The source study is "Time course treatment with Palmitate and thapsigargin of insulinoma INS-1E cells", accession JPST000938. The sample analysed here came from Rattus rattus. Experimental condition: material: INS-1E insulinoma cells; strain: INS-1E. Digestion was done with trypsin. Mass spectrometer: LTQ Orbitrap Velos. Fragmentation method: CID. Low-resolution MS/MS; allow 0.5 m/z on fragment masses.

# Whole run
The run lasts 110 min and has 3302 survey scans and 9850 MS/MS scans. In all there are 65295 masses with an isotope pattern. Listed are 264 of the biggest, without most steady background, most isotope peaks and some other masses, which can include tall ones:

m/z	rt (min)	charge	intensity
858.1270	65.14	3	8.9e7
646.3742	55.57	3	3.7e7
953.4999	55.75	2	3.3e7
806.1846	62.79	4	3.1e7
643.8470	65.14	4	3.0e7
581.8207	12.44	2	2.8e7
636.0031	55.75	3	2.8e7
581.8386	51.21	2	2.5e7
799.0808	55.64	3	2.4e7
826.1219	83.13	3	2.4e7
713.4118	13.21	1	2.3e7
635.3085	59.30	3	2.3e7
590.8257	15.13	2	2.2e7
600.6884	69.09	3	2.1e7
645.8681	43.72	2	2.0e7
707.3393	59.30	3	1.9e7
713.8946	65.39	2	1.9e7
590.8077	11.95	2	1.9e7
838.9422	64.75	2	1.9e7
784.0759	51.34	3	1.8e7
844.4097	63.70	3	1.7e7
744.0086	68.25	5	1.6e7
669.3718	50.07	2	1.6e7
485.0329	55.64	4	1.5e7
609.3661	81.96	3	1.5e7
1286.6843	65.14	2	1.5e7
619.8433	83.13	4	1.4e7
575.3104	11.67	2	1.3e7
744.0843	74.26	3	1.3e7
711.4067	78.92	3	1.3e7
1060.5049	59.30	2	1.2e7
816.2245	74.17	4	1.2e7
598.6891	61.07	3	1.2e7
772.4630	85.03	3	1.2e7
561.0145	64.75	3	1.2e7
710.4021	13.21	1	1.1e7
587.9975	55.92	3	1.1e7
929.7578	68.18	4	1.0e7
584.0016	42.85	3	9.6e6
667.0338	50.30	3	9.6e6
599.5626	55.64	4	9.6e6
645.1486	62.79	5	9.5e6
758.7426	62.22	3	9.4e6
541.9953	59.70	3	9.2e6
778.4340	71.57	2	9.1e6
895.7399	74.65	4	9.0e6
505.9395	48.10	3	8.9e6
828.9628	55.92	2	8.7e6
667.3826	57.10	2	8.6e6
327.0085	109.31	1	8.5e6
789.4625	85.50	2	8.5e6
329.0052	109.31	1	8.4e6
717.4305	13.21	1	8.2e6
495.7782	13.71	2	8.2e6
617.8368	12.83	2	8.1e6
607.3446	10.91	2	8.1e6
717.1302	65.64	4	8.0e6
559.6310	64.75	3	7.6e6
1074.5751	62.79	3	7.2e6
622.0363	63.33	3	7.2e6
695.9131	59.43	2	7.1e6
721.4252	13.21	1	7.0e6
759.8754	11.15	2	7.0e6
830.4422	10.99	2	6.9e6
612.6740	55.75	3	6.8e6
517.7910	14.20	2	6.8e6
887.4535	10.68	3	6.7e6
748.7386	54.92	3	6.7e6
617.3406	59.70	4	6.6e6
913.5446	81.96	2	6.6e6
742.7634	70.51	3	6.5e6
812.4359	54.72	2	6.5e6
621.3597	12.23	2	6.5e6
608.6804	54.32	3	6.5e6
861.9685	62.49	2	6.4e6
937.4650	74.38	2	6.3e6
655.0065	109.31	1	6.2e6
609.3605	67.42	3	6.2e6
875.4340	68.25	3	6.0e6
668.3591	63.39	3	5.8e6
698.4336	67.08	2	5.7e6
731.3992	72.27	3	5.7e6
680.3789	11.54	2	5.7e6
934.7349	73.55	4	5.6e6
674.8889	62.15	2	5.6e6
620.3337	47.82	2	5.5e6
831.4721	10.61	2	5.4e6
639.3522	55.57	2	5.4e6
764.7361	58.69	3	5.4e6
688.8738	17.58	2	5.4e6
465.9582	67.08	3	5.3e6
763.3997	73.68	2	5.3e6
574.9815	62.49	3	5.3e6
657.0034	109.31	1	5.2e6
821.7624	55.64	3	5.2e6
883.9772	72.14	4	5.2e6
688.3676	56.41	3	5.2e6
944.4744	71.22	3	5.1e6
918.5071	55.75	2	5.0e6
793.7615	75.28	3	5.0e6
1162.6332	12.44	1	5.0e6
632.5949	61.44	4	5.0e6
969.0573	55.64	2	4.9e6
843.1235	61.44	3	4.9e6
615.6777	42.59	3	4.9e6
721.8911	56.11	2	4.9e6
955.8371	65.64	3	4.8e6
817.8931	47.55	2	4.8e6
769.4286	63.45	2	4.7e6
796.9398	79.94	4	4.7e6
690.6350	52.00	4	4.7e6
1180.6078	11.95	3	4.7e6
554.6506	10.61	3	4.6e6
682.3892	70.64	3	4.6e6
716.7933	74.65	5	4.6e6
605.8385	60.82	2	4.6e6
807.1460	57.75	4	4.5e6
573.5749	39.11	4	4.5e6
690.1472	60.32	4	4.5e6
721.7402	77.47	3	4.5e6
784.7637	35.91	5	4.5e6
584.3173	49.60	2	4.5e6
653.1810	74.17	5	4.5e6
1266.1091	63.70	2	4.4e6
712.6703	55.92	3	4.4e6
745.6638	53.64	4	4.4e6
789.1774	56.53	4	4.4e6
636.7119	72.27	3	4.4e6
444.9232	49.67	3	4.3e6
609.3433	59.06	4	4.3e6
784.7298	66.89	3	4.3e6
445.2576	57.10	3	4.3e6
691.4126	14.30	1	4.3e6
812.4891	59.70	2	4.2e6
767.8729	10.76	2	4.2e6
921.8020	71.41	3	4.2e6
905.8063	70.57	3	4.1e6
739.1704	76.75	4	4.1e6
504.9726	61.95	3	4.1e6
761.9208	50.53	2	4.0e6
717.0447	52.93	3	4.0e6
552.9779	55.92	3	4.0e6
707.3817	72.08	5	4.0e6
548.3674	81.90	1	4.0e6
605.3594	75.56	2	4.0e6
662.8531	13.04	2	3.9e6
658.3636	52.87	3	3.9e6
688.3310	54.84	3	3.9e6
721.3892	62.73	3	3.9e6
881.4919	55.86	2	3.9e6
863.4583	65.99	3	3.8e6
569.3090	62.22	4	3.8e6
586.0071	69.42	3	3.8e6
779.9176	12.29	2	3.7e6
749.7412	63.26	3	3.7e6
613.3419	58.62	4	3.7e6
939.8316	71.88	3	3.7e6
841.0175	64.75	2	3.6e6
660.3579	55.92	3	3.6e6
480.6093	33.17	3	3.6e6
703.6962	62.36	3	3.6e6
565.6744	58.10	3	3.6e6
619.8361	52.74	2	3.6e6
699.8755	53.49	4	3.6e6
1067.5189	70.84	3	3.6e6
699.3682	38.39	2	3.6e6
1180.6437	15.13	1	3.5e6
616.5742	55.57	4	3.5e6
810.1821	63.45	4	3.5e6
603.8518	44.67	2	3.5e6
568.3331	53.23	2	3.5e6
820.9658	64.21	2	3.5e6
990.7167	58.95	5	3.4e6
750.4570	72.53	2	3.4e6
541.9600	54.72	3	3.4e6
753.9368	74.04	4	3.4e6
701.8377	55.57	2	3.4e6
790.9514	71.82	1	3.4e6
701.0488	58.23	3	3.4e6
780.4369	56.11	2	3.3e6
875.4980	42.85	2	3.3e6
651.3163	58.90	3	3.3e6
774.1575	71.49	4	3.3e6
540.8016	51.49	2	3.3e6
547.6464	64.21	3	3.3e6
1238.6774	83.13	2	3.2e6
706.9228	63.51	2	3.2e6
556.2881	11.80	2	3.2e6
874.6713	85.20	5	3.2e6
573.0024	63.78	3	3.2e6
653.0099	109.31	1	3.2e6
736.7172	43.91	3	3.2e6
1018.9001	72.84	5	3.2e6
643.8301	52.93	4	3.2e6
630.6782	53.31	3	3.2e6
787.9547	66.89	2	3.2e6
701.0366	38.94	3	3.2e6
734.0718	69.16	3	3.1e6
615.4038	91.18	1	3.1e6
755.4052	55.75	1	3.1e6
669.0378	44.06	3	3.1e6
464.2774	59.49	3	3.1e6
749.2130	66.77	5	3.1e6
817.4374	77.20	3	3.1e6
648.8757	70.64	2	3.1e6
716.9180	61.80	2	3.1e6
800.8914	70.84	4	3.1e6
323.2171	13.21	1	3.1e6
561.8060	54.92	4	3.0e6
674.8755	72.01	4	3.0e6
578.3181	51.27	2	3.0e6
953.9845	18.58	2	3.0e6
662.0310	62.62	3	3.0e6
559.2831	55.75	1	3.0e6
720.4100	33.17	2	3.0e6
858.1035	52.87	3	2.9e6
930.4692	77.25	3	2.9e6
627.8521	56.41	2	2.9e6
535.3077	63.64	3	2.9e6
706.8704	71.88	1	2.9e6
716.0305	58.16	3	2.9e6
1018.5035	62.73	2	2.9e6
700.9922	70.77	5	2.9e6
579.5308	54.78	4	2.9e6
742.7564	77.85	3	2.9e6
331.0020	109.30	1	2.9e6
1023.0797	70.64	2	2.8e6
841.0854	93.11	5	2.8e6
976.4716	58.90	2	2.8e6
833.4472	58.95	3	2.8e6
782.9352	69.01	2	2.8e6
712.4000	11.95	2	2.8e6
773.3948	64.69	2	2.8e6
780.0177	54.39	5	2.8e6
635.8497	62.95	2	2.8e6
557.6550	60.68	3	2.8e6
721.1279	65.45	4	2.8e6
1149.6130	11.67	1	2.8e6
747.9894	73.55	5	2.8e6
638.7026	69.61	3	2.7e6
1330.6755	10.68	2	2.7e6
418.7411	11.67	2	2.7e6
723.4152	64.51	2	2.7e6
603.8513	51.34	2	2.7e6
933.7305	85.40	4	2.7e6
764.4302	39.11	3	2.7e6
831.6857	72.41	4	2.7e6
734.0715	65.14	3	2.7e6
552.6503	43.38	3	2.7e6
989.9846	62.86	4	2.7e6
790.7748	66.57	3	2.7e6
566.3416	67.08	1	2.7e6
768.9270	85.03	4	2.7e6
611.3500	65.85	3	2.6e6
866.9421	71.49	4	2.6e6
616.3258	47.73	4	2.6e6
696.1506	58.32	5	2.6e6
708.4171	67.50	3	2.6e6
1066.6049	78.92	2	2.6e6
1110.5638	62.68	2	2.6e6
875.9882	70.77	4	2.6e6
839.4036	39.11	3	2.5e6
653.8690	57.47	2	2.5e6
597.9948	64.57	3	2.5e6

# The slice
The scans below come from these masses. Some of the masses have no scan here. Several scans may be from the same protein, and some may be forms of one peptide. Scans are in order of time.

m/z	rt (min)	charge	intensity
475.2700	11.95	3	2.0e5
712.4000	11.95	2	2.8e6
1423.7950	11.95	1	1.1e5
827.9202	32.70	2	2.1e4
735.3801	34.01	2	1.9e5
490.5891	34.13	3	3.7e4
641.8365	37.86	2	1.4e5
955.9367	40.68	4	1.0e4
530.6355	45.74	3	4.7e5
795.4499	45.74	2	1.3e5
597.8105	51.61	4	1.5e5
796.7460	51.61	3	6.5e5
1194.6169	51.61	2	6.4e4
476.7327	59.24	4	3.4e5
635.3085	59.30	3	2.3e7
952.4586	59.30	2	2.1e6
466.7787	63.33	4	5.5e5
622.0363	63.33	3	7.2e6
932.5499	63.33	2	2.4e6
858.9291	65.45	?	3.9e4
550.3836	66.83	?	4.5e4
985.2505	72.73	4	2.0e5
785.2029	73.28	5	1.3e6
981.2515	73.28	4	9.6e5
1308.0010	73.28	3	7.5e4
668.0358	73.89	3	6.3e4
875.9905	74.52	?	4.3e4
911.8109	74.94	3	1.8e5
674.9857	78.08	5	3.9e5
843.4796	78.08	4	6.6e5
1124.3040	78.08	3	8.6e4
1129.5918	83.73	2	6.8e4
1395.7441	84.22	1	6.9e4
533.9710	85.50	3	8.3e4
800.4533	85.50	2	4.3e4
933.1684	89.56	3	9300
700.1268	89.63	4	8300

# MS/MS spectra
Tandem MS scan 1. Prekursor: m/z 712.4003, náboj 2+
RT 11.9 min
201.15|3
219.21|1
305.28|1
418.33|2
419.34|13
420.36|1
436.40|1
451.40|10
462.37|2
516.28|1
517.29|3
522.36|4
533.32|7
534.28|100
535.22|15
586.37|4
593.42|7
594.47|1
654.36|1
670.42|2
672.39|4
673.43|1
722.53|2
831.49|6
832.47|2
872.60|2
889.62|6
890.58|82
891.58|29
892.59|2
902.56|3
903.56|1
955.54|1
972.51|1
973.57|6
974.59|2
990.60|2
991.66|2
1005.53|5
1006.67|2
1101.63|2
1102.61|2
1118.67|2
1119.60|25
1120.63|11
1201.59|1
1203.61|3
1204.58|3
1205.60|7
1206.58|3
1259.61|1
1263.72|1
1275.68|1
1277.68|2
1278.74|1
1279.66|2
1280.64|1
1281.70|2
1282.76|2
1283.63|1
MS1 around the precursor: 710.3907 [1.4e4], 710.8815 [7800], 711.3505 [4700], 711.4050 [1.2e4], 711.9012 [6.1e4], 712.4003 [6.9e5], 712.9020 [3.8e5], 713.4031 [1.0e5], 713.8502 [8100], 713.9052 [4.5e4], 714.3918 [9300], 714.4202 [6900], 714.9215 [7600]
Matched peaks: 451.40 y1, 522.36 y2, 593.42 y3, 890.58 y6, 1005.53 y7, 419.34 b1, 534.28 b2, 831.49 b5, 902.56 b6, 973.57 b7, 872.60 y6-H2O, 517.29 b2-NH3, 420.36 b1 iso1, 535.22 b2 iso1, 594.47 y3 iso1, 832.47 b5 iso1, 891.58 y6 iso1, 903.56 b6 iso1, 974.59 b7 iso1, 1006.67 y7 iso1
Sequence: [+304.2054]-NDPAEAAK[+304.2054]
Confidence in the match: 99%
Competing matches: none in contention

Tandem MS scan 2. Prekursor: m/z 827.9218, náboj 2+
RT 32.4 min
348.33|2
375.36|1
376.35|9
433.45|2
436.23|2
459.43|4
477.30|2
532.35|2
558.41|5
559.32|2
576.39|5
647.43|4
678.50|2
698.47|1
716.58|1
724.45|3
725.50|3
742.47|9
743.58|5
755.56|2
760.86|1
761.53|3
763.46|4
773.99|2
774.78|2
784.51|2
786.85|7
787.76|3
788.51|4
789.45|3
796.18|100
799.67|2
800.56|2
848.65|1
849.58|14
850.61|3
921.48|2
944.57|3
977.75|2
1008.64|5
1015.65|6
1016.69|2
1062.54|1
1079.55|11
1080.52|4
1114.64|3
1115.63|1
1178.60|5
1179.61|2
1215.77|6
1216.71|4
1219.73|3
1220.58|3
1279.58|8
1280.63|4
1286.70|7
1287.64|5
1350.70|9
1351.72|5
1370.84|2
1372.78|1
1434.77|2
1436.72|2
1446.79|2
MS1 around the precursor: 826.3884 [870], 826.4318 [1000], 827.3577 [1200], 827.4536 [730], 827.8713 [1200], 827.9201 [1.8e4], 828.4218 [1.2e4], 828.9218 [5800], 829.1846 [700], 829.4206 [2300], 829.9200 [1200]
Matched peaks: 436.23 y3, 921.48 y7, 1008.64 y8, 1079.55 y9, 1178.60 y10, 1279.58 y11, 376.35 b1, 477.30 b2, 576.39 b3, 647.43 b4, 849.58 b6, 1219.73 b9, 788.51 y6-H2O, 459.43 b2-H2O, 558.41 b3-H2O, 348.33 a1, 559.32 b3-H2O iso1, 850.61 b6 iso1, 1080.52 y9 iso1, 1179.61 y10 iso1, 1280.63 y11 iso1
Sequence: [+304.2054]-ATVASDQIEM[+15.9949]NR
Confidence in the match: 99%
Competing matches: none in contention

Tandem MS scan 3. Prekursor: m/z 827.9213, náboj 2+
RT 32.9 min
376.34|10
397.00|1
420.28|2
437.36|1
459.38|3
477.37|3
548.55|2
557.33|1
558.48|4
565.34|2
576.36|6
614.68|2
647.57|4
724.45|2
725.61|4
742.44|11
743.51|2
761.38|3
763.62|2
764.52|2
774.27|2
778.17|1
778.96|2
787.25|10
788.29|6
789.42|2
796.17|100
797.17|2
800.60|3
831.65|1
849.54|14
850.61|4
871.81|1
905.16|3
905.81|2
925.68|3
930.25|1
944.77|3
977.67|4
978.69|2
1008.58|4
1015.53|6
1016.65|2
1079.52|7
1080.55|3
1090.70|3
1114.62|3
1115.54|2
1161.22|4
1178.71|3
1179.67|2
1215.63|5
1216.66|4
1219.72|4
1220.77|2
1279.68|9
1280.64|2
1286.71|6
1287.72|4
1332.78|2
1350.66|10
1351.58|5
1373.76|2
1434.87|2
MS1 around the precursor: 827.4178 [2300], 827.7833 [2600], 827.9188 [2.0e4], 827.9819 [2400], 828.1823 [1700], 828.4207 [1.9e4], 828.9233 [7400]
Same precursor as scan 2 and at about the same time. Recurring here: scan 2's b3, b4, b6, b9, y8, y9, y10 and y11.
Matched peaks: 565.34 y4, 1008.58 y8, 1079.52 y9, 1178.71 y10, 1279.68 y11, 376.34 b1, 477.37 b2, 576.36 b3, 647.57 b4, 849.54 b6, 977.67 b7, 1090.70 b8, 1219.72 b9, 459.38 b2-H2O, 558.48 b3-H2O, 850.61 b6 iso1, 978.69 b7 iso1, 1080.55 y9 iso1, 1179.67 y10 iso1, 1220.77 b9 iso1, 1280.64 y11 iso1
Sequence: [+304.2054]-ATVASDQIEM[+15.9949]NR
Confidence in the match: 99%
Competing matches: none in contention

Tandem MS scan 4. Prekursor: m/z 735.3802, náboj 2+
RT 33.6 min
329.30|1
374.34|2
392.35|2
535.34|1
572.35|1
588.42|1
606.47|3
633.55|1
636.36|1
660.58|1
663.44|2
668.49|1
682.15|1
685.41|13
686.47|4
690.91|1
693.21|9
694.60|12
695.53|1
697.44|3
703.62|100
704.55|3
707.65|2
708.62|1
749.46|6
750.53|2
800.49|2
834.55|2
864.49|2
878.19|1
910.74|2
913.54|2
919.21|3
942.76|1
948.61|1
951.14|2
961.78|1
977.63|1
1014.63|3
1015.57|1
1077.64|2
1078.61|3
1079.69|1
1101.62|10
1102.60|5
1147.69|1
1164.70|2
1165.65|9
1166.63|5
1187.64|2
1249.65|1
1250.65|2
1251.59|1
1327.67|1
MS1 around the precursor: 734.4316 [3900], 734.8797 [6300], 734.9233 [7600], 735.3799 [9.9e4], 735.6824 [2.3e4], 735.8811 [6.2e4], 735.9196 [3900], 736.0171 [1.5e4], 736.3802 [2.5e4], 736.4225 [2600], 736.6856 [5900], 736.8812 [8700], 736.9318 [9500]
Matched peaks: 749.46 y6, 864.49 y7, 1078.61 y9, 606.47 b3, 1077.64 b7, 703.62 b4-H2O, 704.55 b4-H2O iso1, 750.53 y6 iso1, 1079.69 y9 iso1
Sequence: [+304.2054]-STLDINEM[+15.9949]AR
Confidence in the match: 99%
Competing matches: none in contention

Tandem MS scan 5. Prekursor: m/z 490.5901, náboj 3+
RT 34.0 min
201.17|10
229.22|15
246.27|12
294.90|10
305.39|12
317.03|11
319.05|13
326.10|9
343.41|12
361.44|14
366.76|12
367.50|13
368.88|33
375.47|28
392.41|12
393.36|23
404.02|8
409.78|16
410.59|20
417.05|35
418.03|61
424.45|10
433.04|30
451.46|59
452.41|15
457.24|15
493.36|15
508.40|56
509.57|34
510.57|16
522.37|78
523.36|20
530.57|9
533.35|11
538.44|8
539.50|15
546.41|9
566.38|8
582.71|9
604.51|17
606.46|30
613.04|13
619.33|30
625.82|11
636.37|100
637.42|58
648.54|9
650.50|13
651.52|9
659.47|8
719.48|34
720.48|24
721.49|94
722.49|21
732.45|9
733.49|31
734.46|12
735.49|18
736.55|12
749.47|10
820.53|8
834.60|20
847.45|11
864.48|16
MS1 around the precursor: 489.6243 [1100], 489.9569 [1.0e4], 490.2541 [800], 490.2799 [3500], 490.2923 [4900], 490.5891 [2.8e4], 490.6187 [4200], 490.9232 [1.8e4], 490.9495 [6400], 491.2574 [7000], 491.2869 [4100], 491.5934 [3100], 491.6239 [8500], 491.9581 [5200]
The same neutral mass as scan 4, in a different charge state and at about the same time. The peaks in common include scan 4's b3, y6 and y7.
Matched peaks: 246.27 y2, 393.36 y3, 522.37 y4, 636.37 y5, 749.47 y6, 375.47 y6 2+, 864.48 y7, 433.04 y7 2+, 392.41 b1, 493.36 b2, 606.46 b3, 721.49 b4, 834.60 b5, 418.03 b5 2+, 539.50 b7 2+, 613.04 b8 2+, 648.54 b9 2+, 229.22 y2-NH3, 523.36 y4 iso1, 722.49 b4 iso1
Sequence: [+304.2054]-STLDINEM[+15.9949]AR
Confidence in the match: 99%
Competing matches: none in contention

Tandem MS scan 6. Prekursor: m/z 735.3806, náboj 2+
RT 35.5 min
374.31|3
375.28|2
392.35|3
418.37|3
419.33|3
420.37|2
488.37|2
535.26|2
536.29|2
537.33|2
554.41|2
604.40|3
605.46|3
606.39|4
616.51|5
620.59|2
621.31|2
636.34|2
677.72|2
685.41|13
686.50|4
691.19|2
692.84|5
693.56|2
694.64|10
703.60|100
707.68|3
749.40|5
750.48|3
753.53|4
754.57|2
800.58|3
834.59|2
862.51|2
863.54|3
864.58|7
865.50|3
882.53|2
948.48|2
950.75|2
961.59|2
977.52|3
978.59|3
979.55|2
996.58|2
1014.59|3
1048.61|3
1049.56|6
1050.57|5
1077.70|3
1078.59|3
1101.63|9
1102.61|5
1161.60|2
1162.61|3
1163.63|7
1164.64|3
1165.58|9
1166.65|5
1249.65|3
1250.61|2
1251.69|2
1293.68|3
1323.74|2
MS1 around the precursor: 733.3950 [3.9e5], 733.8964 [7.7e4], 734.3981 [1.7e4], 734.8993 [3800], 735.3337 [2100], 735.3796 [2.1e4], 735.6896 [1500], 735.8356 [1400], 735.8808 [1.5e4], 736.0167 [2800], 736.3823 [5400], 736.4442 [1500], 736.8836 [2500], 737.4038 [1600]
The same precursor as scan 4, but 2 min later. Recurring here: that scan's b3, b7, y6 and y9.
Matched peaks: 749.40 y6, 977.52 y8, 1078.59 y9, 392.35 b1, 606.39 b3, 834.59 b5, 948.48 b6, 1077.70 b7, 703.60 b4-H2O, 750.48 y6 iso1
Sequence: [+304.2054]-STLDINEM[+15.9949]AR
Confidence in the match: 99%
Competing matches: none in contention

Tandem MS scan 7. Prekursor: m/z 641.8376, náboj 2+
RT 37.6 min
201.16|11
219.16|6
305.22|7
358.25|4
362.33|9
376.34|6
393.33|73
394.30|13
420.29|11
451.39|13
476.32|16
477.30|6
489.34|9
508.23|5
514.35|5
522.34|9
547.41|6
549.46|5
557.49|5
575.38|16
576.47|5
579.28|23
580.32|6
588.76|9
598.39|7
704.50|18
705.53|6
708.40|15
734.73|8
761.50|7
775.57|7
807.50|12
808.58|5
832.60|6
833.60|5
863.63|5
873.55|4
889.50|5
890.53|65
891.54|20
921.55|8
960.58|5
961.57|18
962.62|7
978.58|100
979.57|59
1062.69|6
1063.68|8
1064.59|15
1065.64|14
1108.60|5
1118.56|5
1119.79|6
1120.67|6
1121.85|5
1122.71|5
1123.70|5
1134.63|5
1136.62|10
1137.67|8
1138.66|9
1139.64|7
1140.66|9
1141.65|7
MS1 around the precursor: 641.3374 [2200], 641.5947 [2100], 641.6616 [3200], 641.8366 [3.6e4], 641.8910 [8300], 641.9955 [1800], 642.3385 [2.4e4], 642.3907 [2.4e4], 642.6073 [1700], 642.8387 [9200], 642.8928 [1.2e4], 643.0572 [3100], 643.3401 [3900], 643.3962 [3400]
Matched peaks: 393.33 y3, 508.23 y4, 579.28 y5, 708.40 y6, 807.50 y7, 921.55 y8, 362.33 b1, 476.32 b2, 575.38 b3, 704.50 b4, 775.57 b5, 890.53 b6, 961.57 b7, 1108.60 b8, 305.22 y2-NH3, 376.34 y3-NH3, 557.49 b3-H2O, 873.55 b6-NH3, 547.41 a3, 394.30 y3 iso1, 477.30 b2 iso1, 576.47 b3 iso1, 580.32 y5 iso1, 705.53 b4 iso1, 808.58 y7 iso1, 891.54 b6 iso1, 962.62 b7 iso1
Sequence: [+304.2054]-GNVEADAFR
Confidence in the match: 99%
Competing matches: none in contention

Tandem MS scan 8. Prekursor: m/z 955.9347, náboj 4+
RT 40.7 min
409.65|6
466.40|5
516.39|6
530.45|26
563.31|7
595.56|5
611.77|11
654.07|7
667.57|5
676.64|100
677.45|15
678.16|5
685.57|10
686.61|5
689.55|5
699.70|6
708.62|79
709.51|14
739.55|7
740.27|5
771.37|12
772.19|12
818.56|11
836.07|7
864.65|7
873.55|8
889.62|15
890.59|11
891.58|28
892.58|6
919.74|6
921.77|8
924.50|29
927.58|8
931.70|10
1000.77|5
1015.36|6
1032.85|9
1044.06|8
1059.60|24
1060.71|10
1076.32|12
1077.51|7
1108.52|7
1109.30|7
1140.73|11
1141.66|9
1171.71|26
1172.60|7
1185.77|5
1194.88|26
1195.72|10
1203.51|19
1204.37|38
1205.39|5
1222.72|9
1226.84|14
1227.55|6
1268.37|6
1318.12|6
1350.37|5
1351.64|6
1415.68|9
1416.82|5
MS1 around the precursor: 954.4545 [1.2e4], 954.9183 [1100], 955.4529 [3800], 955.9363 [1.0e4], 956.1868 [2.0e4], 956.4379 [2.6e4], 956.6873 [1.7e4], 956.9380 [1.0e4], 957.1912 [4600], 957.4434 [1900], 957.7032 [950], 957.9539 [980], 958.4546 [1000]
Matched peaks: 891.58 y8, 595.56 y11 2+, 1415.68 y13, 708.62 y13 2+, 1032.85 y20 2+, 1076.32 y21 2+, 1140.73 y22 2+, 1226.84 y24 2+, 689.55 b3, 818.56 b4, 931.70 b5, 466.40 b5 2+, 1059.60 b6, 530.45 b6 2+, 1222.72 b7, 771.37 b10 2+, 836.07 b11 2+, 1203.51 b19 2+, 873.55 y8-H2O, 1171.71 y11-H2O, 676.64 b8-H2O 2+, 685.57 b8 2+ or y6-H2O, 1194.88 b19-H2O 2+ or a7, 892.58 y8 iso1, 1060.71 b6 iso1, 1416.82 y13 iso1
Sequence: [+304.2054]-RVEELQYM[+15.9949]GDESSANSSSDPESNPTSPM[+15.9949]AGRR
Confidence in the match: 90%
Competing matches: none in contention

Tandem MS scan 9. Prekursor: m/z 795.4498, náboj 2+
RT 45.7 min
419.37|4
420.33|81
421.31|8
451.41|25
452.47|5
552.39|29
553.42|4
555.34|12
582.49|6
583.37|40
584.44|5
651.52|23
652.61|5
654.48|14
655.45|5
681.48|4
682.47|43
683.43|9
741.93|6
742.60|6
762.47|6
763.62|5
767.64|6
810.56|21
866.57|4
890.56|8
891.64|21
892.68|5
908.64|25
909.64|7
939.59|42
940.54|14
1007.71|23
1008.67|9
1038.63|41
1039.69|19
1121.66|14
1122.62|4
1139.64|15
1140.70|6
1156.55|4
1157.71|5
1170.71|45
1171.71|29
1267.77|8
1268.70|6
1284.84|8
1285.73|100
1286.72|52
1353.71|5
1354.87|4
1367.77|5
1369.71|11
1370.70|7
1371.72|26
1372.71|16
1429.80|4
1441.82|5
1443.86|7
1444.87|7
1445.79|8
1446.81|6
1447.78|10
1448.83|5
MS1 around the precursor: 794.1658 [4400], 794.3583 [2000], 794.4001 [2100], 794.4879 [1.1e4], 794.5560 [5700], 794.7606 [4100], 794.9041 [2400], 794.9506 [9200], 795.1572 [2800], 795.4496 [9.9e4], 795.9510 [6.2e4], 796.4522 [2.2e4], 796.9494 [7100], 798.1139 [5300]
Matched peaks: 451.41 y1, 552.39 y2, 651.52 y3, 908.64 y5, 1007.71 y6, 1170.71 y7, 420.33 b1, 583.37 b2, 682.47 b3, 810.56 b4, 939.59 b5, 1038.63 b6, 1139.64 b7, 762.47 y4-H2O, 890.56 y5-H2O, 891.64 y5-NH3, 1121.66 b7-H2O, 555.34 a2, 654.48 a3, 421.31 b1 iso1, 452.47 y1 iso1, 553.42 y2 iso1, 584.44 b2 iso1, 652.61 y3 iso1, 683.43 b3 iso1, 892.68 y5-NH3 iso1, 909.64 y5 iso1, 940.54 b5 iso1, 1008.67 y6 iso1, 1039.69 b6 iso1, 1140.70 b7 iso1, 1171.71 y7 iso1
Sequence: [+304.2054]-DYVQEVTK[+304.2054]
Confidence in the match: 99%
Competing matches: none in contention

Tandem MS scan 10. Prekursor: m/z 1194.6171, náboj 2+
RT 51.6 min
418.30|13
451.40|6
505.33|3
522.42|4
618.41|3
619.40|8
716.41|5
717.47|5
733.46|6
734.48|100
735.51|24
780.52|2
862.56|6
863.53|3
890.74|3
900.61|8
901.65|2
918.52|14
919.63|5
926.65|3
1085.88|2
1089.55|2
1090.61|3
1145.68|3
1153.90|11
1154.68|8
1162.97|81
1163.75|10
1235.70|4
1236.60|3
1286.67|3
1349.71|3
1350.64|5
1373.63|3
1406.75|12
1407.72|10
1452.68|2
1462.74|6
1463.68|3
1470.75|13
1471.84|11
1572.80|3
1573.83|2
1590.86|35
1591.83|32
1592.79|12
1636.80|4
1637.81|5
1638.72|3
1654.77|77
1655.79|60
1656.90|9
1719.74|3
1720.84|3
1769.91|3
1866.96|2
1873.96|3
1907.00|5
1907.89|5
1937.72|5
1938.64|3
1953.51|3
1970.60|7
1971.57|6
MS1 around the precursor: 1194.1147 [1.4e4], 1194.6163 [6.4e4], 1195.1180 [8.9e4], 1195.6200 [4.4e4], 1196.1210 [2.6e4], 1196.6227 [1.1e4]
Matched peaks: 451.40 y1, 522.42 y2, 926.65 y5, 1373.63 y9, 1470.75 y10, 1654.77 y12, 1769.91 y13, 418.30 b1, 619.40 b3, 734.48 b4, 918.52 b6, 1235.70 b9, 1349.71 b10, 1462.74 b11, 1719.74 b13, 780.52 y4-NH3, 1452.68 y10-H2O, 1636.80 y12-H2O, 1637.81 y12-NH3, 716.41 b4-H2O, 900.61 b6-H2O, 735.51 b4 iso1, 901.65 b6-H2O iso1, 919.63 b6 iso1, 1236.60 b9 iso1, 1463.68 b11 iso1, 1471.84 y10 iso1, 1638.72 y12-NH3 iso1, 1655.79 y12 iso1, 1720.84 b13 iso1
Sequence: [+304.2054]-ISNDPSPGYNIEQM[+15.9949]AK[+304.2054]
Confidence in the match: 99%
Competing matches: none in contention

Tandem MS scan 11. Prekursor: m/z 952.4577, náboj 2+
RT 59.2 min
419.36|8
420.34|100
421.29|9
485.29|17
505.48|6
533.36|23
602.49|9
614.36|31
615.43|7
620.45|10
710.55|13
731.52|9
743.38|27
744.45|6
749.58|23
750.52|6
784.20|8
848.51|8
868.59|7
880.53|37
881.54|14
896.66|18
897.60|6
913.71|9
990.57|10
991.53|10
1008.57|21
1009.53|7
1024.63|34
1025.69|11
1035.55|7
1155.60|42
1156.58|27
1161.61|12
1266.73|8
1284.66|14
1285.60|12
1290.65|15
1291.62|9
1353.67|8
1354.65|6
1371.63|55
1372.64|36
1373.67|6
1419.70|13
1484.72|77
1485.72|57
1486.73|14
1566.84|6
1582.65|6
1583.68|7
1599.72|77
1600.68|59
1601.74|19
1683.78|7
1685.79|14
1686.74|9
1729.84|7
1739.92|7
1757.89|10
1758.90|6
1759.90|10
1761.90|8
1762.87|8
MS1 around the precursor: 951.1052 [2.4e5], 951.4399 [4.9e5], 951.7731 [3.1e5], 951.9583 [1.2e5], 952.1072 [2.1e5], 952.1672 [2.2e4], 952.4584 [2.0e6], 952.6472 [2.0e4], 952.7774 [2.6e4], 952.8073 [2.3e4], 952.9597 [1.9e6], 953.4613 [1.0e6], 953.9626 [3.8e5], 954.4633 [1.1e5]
Matched peaks: 485.29 y3, 614.36 y4, 743.38 y5, 880.53 y6, 1008.57 y7, 1155.60 y8, 1284.66 y9, 1371.63 y10, 1484.72 y11, 420.34 b1, 533.36 b2, 620.45 b3, 749.58 b4, 896.66 b5, 1024.63 b6, 1161.61 b7, 1290.65 b8, 1419.70 b9, 710.55 b9 2+, 1566.84 b10, 784.20 b10 2+, 1729.84 b11, 990.57 y7-H2O, 991.53 y7-NH3, 1266.73 y9-H2O, 1353.67 y10-H2O, 602.49 b3-H2O, 731.52 b4-H2O, 505.48 a2, 868.59 a5, 421.29 b1 iso1, 615.43 y4 iso1, 744.45 y5 iso1, 750.52 b4 iso1, 881.54 y6 iso1, 897.60 b5 iso1, 1009.53 y7 iso1, 1025.69 b6 iso1, 1156.58 y8 iso1, 1285.60 y9 iso1, 1291.62 b8 iso1, 1372.64 y10 iso1, 1485.72 y11 iso1
Sequence: [+304.2054]-DISEFQHEEFYR
Confidence in the match: 99%
Competing matches: none in contention

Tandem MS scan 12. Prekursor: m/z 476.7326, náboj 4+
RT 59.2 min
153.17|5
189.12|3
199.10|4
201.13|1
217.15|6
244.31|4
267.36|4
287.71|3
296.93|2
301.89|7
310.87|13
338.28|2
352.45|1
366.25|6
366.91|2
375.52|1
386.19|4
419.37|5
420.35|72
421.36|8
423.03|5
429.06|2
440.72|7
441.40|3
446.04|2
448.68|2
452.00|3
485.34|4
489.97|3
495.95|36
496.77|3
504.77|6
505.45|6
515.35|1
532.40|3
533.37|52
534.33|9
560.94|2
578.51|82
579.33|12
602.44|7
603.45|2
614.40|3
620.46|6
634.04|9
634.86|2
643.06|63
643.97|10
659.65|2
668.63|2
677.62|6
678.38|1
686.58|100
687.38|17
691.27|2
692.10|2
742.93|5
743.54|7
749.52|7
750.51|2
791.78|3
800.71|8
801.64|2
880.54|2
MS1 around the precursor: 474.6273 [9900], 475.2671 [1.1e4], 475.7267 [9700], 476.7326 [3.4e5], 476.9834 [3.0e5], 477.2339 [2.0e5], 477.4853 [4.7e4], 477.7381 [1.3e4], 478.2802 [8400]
The same neutral mass as scan 11, at another charge and at about the same time. Recurring here: that scan's b1, b2, b3, b4, y3, y4 and y6.
Matched peaks: 338.28 y2, 485.34 y3, 614.40 y4, 880.54 y6, 578.51 y8 2+, 643.06 y9 2+, 686.58 y10 2+, 742.93 y11 2+, 420.35 b1, 533.37 b2, 620.46 b3, 310.87 b3 2+, 749.52 b4, 634.04 y9-H2O 2+, 602.44 b3-H2O, 505.45 a2, 495.95 y11 3+ or y7-H2O 2+, 421.36 b1 iso1, 534.33 b2 iso1, 603.45 b3-H2O iso1, 750.51 b4 iso1
Sequence: [+304.2054]-DISEFQHEEFYR
Confidence in the match: 99%
Competing matches: none in contention

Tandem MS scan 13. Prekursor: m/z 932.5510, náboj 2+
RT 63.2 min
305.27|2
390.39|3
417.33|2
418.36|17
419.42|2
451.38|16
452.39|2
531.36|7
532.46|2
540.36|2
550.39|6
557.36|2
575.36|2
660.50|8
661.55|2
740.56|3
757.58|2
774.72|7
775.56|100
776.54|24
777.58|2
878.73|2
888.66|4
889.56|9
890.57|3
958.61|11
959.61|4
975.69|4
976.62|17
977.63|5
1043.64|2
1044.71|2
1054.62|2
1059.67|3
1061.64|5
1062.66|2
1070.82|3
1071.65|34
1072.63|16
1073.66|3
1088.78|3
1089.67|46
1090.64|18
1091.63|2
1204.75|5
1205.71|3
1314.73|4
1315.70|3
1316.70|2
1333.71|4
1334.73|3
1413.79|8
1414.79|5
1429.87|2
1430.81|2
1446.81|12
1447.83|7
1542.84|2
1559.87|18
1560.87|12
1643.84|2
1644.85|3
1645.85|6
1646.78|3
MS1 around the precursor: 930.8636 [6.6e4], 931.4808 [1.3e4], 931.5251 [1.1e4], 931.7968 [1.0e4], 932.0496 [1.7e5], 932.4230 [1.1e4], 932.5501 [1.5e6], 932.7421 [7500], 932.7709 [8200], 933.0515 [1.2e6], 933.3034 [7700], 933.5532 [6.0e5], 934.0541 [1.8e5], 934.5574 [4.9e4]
Matched peaks: 451.38 y1, 550.39 y2, 775.56 y4, 888.66 y5, 975.69 y6, 1089.67 y7, 1204.75 y8, 1333.71 y9, 1446.81 y10, 418.36 b1, 531.36 b2, 660.50 b3, 889.56 b5, 976.62 b6, 1314.73 b9, 1413.79 b10, 1429.87 y10-NH3, 1071.65 b7-H2O, 390.39 a1, 1061.64 a7, 958.61 b6-H2O or y6-NH3, 419.42 b1 iso1, 452.39 y1 iso1, 776.54 y4 iso1, 890.57 b5 iso1, 977.63 b6 iso1, 1090.64 y7 iso1, 1205.71 y8 iso1, 1334.73 y9 iso1, 1414.79 b10 iso1, 1447.83 y10 iso1
Sequence: [+304.2054]-ILEDNSIPQVK[+304.2054]
Confidence in the match: 99%
Competing matches: none in contention

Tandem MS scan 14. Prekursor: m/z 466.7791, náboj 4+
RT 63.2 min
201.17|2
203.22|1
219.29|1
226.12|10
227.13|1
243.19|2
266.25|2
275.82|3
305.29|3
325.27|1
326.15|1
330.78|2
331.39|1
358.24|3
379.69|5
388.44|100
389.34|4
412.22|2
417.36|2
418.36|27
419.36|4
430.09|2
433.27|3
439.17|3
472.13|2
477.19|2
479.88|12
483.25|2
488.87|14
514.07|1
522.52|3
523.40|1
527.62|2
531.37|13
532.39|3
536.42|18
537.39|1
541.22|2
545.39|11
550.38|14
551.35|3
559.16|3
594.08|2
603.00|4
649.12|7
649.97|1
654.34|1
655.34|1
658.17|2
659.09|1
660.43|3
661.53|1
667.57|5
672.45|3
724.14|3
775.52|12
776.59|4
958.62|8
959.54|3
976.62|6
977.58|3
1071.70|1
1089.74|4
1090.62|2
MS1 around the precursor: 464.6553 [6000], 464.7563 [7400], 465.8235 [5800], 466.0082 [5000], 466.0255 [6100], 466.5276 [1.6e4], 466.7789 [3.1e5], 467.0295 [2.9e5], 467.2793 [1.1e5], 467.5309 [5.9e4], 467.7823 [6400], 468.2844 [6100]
Same neutral mass as scan 13, in a different charge state and at about the same time. The peaks in common include scan 13's b1, b2, b3, b6 and y2.
Matched peaks: 226.12 y1 2+, 550.38 y2, 275.82 y2 2+, 603.00 y8 2+, 667.57 y9 2+, 724.14 y10 2+, 418.36 b1, 531.37 b2, 660.43 b3, 976.62 b6, 388.44 y4 2+ or b4 2+, 536.42 b7-H2O 2+ or y7-H2O 2+, 545.39 y7 2+ or b7 2+, 775.52 y4 or b4, 958.62 b6-H2O or y6-NH3, 419.36 b1 iso1, 551.35 y2 iso1, 661.53 b3 iso1, 977.58 b6 iso1
Sequence: [+304.2054]-ILEDNSIPQVK[+304.2054]
Confidence in the match: 99%
Competing matches: none in contention

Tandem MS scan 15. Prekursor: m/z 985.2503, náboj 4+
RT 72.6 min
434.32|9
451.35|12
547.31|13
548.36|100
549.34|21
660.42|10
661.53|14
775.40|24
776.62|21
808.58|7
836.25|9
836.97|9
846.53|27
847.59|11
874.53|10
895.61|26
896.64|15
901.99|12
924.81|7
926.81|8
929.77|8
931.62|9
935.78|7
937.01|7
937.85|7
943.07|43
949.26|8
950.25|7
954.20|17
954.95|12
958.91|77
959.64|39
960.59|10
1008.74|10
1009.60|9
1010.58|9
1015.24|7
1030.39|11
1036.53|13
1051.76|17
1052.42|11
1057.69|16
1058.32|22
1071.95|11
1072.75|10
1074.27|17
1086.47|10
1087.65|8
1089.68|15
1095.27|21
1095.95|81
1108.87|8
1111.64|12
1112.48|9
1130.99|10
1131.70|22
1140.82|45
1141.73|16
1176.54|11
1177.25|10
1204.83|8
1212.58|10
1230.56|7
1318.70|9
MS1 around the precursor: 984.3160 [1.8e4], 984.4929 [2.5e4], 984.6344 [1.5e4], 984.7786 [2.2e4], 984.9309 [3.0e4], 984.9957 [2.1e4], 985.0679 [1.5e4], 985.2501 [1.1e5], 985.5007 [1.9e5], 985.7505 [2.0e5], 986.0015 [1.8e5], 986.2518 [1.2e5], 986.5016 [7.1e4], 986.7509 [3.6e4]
Matched peaks: 451.35 y1, 548.36 y2, 661.53 y3, 434.32 b1, 547.31 b2, 660.42 b3, 775.40 b4, 846.53 b5, 959.64 b6, 1318.70 b9, 924.81 b14 2+, 937.85 b22 3+, 1177.25 b18-H2O 2+, 931.62 a6, 549.34 y2 iso1, 847.59 b5 iso1, 960.59 b6 iso1
Sequence: [+304.2054]-ELLDALPM[+15.9949]DAYTHGC[+57.0215]ILHPELTTDSM[+31.9898]IPK[+304.2054]
Confidence in the match: 50%
Competing matches: [+304.2054]-ELLDALP[+15.9949]MDAYTHGC[+57.0215]ILHPELTTDSM[+31.9898]IPK[+304.2054], probability 20%
Too few site-determining ions to place the modification firmly.

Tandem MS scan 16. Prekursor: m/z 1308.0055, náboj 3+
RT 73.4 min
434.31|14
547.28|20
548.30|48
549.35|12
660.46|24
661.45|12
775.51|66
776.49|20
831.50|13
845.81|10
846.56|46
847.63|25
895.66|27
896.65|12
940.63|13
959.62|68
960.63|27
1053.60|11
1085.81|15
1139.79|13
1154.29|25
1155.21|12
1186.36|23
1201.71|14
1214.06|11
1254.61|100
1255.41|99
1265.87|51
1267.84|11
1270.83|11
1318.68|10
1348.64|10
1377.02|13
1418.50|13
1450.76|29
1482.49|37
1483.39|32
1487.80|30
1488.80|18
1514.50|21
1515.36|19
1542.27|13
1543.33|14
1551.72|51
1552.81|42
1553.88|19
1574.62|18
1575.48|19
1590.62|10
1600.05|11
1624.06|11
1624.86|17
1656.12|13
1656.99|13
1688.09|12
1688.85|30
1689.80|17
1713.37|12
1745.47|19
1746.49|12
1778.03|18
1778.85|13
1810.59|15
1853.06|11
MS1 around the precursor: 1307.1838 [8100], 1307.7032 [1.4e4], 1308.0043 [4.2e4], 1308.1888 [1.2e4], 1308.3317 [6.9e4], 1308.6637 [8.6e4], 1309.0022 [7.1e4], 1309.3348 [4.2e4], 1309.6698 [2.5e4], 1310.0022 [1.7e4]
Matched peaks: 548.30 y2, 895.66 y5, 1551.72 y11, 1688.85 y12, 1482.49 y23 2+, 1574.62 y25 2+, 434.31 b1, 547.28 b2, 660.46 b3, 775.51 b4, 846.56 b5, 959.62 b6, 1318.68 b9, 1186.36 b18 2+, 1514.50 b24 2+, 1688.09 b27 2+, 549.35 y2 iso1, 776.49 b4 iso1, 847.63 b5 iso1, 896.65 y5 iso1, 960.63 b6 iso1, 1689.80 y12 iso1
Sequence: [+304.2054]-ELLDALPM[+15.9949]DAYTHGC[+57.0215]ILHPELTTDSM[+15.9949]IPK[+304.2054]
Confidence in the match: 90%
Competing matches: none in contention

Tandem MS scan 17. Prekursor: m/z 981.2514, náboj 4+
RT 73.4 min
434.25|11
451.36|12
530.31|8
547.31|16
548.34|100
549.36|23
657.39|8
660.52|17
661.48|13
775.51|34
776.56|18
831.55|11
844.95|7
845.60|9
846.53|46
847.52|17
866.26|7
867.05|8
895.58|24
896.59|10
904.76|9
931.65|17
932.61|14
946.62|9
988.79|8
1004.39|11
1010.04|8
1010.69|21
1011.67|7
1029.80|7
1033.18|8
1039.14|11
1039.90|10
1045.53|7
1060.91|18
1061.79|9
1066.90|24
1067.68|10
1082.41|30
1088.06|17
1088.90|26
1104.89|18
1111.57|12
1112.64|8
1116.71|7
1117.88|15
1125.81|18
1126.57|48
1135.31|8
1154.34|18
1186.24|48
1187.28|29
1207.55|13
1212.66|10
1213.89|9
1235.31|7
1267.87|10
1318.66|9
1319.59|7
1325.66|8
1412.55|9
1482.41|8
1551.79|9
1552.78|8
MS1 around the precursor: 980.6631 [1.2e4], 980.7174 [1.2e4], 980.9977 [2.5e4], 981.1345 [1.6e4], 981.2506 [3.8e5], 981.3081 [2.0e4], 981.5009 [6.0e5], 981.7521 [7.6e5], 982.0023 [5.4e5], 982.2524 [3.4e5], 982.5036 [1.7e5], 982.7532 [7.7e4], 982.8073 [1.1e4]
The same neutral mass as scan 16, at another charge and at about the same time. The peaks in common include that scan's b3, b4, b5, b9, y2, y5, y11 and y23 2+.
Matched peaks: 451.36 y1, 548.34 y2, 661.48 y3, 895.58 y5, 1010.69 y6, 1111.57 y7, 1212.66 y8, 1325.66 y9, 1551.79 y11, 844.95 y12 2+, 1066.90 y16 2+, 1135.31 y17 2+, 1482.41 y23 2+, 988.79 y23 3+, 434.25 b1, 547.31 b2, 660.52 b3, 775.51 b4, 846.53 b5, 1318.66 b9, 1004.39 b15 2+, 1117.88 b17 2+, 1010.04 b24 3+, 1039.14 b25 3+, 931.65 a6, 549.36 y2 iso1, 776.56 b4 iso1, 847.52 b5 iso1, 896.59 y5 iso1, 1011.67 y6 iso1, 1112.64 y7 iso1, 1319.59 b9 iso1
Sequence: [+304.2054]-ELLDALPM[+15.9949]DAYTHGC[+57.0215]ILHPELTTDSM[+15.9949]IPK[+304.2054]
Confidence in the match: 99%
Competing matches: none in contention

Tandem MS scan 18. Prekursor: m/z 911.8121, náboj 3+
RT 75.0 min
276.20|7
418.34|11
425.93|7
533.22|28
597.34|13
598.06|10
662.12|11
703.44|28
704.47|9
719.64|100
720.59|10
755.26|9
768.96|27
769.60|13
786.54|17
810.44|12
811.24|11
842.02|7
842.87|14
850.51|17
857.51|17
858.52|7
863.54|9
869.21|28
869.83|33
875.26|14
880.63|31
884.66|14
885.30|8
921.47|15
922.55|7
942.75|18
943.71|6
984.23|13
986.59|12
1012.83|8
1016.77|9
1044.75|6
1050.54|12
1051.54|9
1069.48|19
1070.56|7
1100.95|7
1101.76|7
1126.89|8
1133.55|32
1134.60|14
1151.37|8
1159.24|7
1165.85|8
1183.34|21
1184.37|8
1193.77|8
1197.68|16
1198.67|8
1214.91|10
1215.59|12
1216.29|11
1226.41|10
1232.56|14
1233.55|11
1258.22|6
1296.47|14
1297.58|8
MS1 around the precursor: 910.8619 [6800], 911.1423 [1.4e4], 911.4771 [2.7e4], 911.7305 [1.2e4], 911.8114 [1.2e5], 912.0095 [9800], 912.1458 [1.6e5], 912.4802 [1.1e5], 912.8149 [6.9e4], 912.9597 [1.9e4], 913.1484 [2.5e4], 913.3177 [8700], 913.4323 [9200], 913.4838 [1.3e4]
Matched peaks: 276.20 y2, 533.22 y4, 703.44 y6, 921.47 y8, 1050.54 y9, 1197.68 y10, 1296.47 y11, 418.34 b1, 1193.77 b5, 597.34 b5 2+, 662.12 b6 2+, 719.64 b7 2+, 768.96 b8 2+, 842.87 b9 2+, 1044.75 b13 2+, 1100.95 b14 2+, 850.51 y7 or b2, 942.75 b11 2+ or y16 2+, 704.47 y6 iso1, 922.55 y8 iso1, 1051.54 y9 iso1, 1198.67 y10 iso1, 1297.58 y11 iso1
Sequence: [+304.2054]-LK[+304.2054]TLEEDVM[+15.9949]EAM[+15.9949]GIQETR
Confidence in the match: 99%
Competing matches: none in contention

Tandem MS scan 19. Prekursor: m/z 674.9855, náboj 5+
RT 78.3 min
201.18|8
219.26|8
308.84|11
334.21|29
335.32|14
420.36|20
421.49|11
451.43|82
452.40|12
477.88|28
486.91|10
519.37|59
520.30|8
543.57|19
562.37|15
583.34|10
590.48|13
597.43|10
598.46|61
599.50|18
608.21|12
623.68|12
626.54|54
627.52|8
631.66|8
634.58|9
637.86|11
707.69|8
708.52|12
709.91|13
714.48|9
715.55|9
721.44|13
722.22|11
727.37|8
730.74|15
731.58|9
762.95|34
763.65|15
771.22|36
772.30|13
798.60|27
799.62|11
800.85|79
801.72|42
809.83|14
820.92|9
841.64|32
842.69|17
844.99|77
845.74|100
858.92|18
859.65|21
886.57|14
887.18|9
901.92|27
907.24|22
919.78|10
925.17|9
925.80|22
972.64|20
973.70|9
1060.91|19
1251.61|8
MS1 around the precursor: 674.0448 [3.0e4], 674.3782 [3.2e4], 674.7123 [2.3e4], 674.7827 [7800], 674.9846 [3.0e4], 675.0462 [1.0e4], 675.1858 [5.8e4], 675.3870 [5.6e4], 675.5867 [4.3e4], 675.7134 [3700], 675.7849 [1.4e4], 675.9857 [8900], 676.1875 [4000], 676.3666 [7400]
Matched peaks: 451.43 y1, 598.46 y2, 798.60 y4, 626.54 y8 2+, 907.24 y10 2+, 762.95 y14 3+, 800.85 y15 3+, 886.57 y18 3+, 420.36 b1, 519.37 b2, 859.65 b6, 972.64 b7, 730.74 b11 2+, 1060.91 b14 2+, 841.64 b6-H2O, 771.22 b12-H2O 2+, 452.40 y1 iso1, 520.30 b2 iso1, 599.50 y2 iso1, 799.62 y4 iso1, 842.69 b6-H2O iso1, 973.70 b7 iso1
Sequence: [+304.2054]-DVPVGSIIC[+57.0215]ITVEK[+304.2054]PQDIEAFK[+304.2054]
Confidence in the match: 99%
Competing matches: none in contention

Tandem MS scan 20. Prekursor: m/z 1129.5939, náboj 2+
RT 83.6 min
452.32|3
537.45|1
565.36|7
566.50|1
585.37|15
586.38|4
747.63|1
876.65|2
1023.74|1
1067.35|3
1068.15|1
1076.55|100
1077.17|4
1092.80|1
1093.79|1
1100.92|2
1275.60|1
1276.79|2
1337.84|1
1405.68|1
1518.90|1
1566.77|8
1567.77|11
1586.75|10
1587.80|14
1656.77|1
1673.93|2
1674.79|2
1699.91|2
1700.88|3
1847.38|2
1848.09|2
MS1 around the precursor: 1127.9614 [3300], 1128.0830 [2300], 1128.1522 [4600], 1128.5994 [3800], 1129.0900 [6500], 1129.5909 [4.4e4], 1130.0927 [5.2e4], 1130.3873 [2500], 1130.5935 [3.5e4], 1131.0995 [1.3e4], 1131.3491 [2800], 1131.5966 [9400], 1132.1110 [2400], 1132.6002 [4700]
Matched peaks: none
Sequence: unassigned

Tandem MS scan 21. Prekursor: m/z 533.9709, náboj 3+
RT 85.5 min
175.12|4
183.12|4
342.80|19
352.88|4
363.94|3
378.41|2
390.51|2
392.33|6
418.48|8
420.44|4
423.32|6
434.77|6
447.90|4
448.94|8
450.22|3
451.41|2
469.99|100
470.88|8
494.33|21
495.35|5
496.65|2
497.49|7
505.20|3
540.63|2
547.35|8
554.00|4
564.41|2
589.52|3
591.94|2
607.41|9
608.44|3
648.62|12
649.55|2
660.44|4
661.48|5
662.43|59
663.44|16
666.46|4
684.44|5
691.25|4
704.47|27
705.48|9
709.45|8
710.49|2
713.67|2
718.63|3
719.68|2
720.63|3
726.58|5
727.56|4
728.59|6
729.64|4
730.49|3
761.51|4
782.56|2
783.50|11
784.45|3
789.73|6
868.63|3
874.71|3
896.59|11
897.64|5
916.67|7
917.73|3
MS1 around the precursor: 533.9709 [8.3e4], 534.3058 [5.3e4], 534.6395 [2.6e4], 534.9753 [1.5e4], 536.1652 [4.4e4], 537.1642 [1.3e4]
Matched peaks: 175.12 y1, 423.32 y3, 494.33 y4, 607.41 y5, 704.47 y6, 352.88 y6 2+, 916.67 y8, 591.94 y10 2+, 418.48 b1, 547.35 b2, 684.44 b3, 342.80 b3 2+, 783.50 b4, 896.59 b5, 448.94 b5 2+, 662.43 b9 2+, 666.46 b3-H2O, 495.35 y4 iso1, 608.44 y5 iso1, 705.48 y6 iso1, 784.45 b4 iso1, 897.64 b5 iso1, 917.73 y8 iso1
Sequence: [+304.2054]-LEDVLPLAFTR + a sodium ion in place of a proton (+21.982 Da) (site open)
Confidence in the match: 90%
Competing matches: none in contention

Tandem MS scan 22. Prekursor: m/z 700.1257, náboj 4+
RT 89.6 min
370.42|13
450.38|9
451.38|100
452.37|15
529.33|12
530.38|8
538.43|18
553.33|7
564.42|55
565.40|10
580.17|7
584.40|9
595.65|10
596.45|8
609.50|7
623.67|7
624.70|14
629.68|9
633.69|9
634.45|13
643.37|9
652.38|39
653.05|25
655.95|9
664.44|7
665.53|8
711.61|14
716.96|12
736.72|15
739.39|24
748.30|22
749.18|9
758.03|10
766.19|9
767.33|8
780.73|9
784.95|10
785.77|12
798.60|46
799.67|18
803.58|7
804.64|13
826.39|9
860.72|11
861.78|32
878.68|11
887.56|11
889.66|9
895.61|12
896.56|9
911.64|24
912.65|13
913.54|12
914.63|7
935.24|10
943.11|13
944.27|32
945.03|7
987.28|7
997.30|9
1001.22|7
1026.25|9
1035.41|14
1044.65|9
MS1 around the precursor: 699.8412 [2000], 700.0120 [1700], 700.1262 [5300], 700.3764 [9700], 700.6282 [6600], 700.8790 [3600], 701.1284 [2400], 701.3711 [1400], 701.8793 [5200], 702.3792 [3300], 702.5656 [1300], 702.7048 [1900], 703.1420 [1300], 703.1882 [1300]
Matched peaks: 451.38 y1, 564.42 y2, 711.61 y3, 798.60 y4, 911.64 y5, 804.64 y11 2+, 861.78 y12 2+, 943.11 y13 2+, 553.33 b2, 739.39 b4, 826.39 b5, 652.38 b9 2+, 716.96 b10 2+, 887.56 b13 2+, 944.27 b14 2+, 452.37 y1 iso1, 565.40 y2 iso1, 799.67 y4 iso1, 912.65 y5 iso1
Sequence: [+304.2054]-TM[+15.9949]ADSSYNLEVQNILSFLK[+304.2054]
Confidence in the match: 99%
Competing matches: none in contention

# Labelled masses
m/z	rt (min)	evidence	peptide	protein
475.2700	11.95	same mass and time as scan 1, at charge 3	[+304.2054]-NDPAEAAK[+304.2054]	Mvp
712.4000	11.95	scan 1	[+304.2054]-NDPAEAAK[+304.2054]	Mvp
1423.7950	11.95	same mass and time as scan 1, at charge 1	[+304.2054]-NDPAEAAK[+304.2054]	Mvp
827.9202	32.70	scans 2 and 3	[+304.2054]-ATVASDQIEM[+15.9949]NR	Specc1l
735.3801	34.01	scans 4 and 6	[+304.2054]-STLDINEM[+15.9949]AR	Specc1l
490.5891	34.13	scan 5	[+304.2054]-STLDINEM[+15.9949]AR	Specc1l
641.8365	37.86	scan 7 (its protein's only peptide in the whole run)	[+304.2054]-GNVEADAFR	Fbxo22 (rests on one peptide)
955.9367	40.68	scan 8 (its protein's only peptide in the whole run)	[+304.2054]-RVEELQYM[+15.9949]GDESSANSSSDPESNPTSPM[+15.9949]AGRR	Larp6 (rests on one peptide)
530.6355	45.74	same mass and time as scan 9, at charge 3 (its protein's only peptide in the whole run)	[+304.2054]-DYVQEVTK[+304.2054]	Pdcl3 (rests on one peptide)
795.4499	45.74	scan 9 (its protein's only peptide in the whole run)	[+304.2054]-DYVQEVTK[+304.2054]	Pdcl3 (rests on one peptide)
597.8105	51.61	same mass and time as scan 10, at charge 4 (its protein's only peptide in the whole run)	[+304.2054]-ISNDPSPGYNIEQM[+15.9949]AK[+304.2054]	Osgep (rests on one peptide)
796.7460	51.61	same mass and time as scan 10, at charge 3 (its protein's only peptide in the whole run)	[+304.2054]-ISNDPSPGYNIEQM[+15.9949]AK[+304.2054]	Osgep (rests on one peptide)
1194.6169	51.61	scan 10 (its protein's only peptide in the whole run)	[+304.2054]-ISNDPSPGYNIEQM[+15.9949]AK[+304.2054]	Osgep (rests on one peptide)
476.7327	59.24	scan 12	[+304.2054]-DISEFQHEEFYR	Trap1
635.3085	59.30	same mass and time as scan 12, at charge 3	[+304.2054]-DISEFQHEEFYR	Trap1
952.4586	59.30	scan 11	[+304.2054]-DISEFQHEEFYR	Trap1
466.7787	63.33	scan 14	[+304.2054]-ILEDNSIPQVK[+304.2054]	Pdhb
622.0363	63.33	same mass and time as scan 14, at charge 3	[+304.2054]-ILEDNSIPQVK[+304.2054]	Pdhb
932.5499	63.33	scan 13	[+304.2054]-ILEDNSIPQVK[+304.2054]	Pdhb
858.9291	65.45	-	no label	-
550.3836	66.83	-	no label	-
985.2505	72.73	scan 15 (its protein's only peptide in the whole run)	[+304.2054]-ELLDALPM[+15.9949]DAYTHGC[+57.0215]ILHPELTTDSM[+31.9898]IPK[+304.2054] (only a guess)	Gdap1l1, if the peptide is right (rests on one peptide)
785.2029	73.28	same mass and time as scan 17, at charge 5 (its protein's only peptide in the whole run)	[+304.2054]-ELLDALPM[+15.9949]DAYTHGC[+57.0215]ILHPELTTDSM[+15.9949]IPK[+304.2054]	Gdap1l1 (rests on one peptide)
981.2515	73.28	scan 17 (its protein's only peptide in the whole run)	[+304.2054]-ELLDALPM[+15.9949]DAYTHGC[+57.0215]ILHPELTTDSM[+15.9949]IPK[+304.2054]	Gdap1l1 (rests on one peptide)
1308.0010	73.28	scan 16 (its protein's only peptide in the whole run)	[+304.2054]-ELLDALPM[+15.9949]DAYTHGC[+57.0215]ILHPELTTDSM[+15.9949]IPK[+304.2054]	Gdap1l1 (rests on one peptide)
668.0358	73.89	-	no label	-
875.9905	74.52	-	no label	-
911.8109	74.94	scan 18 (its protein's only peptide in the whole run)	[+304.2054]-LK[+304.2054]TLEEDVM[+15.9949]EAM[+15.9949]GIQETR	Mrpl24 (rests on one peptide)
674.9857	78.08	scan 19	[+304.2054]-DVPVGSIIC[+57.0215]ITVEK[+304.2054]PQDIEAFK[+304.2054]	Dlat
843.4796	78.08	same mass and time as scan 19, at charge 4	[+304.2054]-DVPVGSIIC[+57.0215]ITVEK[+304.2054]PQDIEAFK[+304.2054]	Dlat
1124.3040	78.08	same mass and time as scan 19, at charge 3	[+304.2054]-DVPVGSIIC[+57.0215]ITVEK[+304.2054]PQDIEAFK[+304.2054]	Dlat
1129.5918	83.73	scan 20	no label	-
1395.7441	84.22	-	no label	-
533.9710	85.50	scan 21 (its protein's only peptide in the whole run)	[+304.2054]-LEDVLPLAFTR with a sodium ion in place of a proton (+21.982 Da); the site is not settled	Hp1bp3 (rests on one peptide)
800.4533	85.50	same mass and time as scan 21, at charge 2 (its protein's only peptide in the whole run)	[+304.2054]-LEDVLPLAFTR, carrying a sodium ion in place of a proton (+21.982 Da) at an undetermined site	Hp1bp3 (rests on one peptide)
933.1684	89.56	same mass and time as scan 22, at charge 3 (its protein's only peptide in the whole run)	[+304.2054]-TM[+15.9949]ADSSYNLEVQNILSFLK[+304.2054]	Fermt2 (rests on one peptide)
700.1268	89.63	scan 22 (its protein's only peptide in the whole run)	[+304.2054]-TM[+15.9949]ADSSYNLEVQNILSFLK[+304.2054]	Fermt2 (rests on one peptide)

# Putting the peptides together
- Scans 2, 3, 4, 5 and 6: 2 peptides of Cytospin-A (Specc1l, Q2KN99, Rattus norvegicus). These scans cover residues 568-579 and 1087-1096 of its 1118 residues.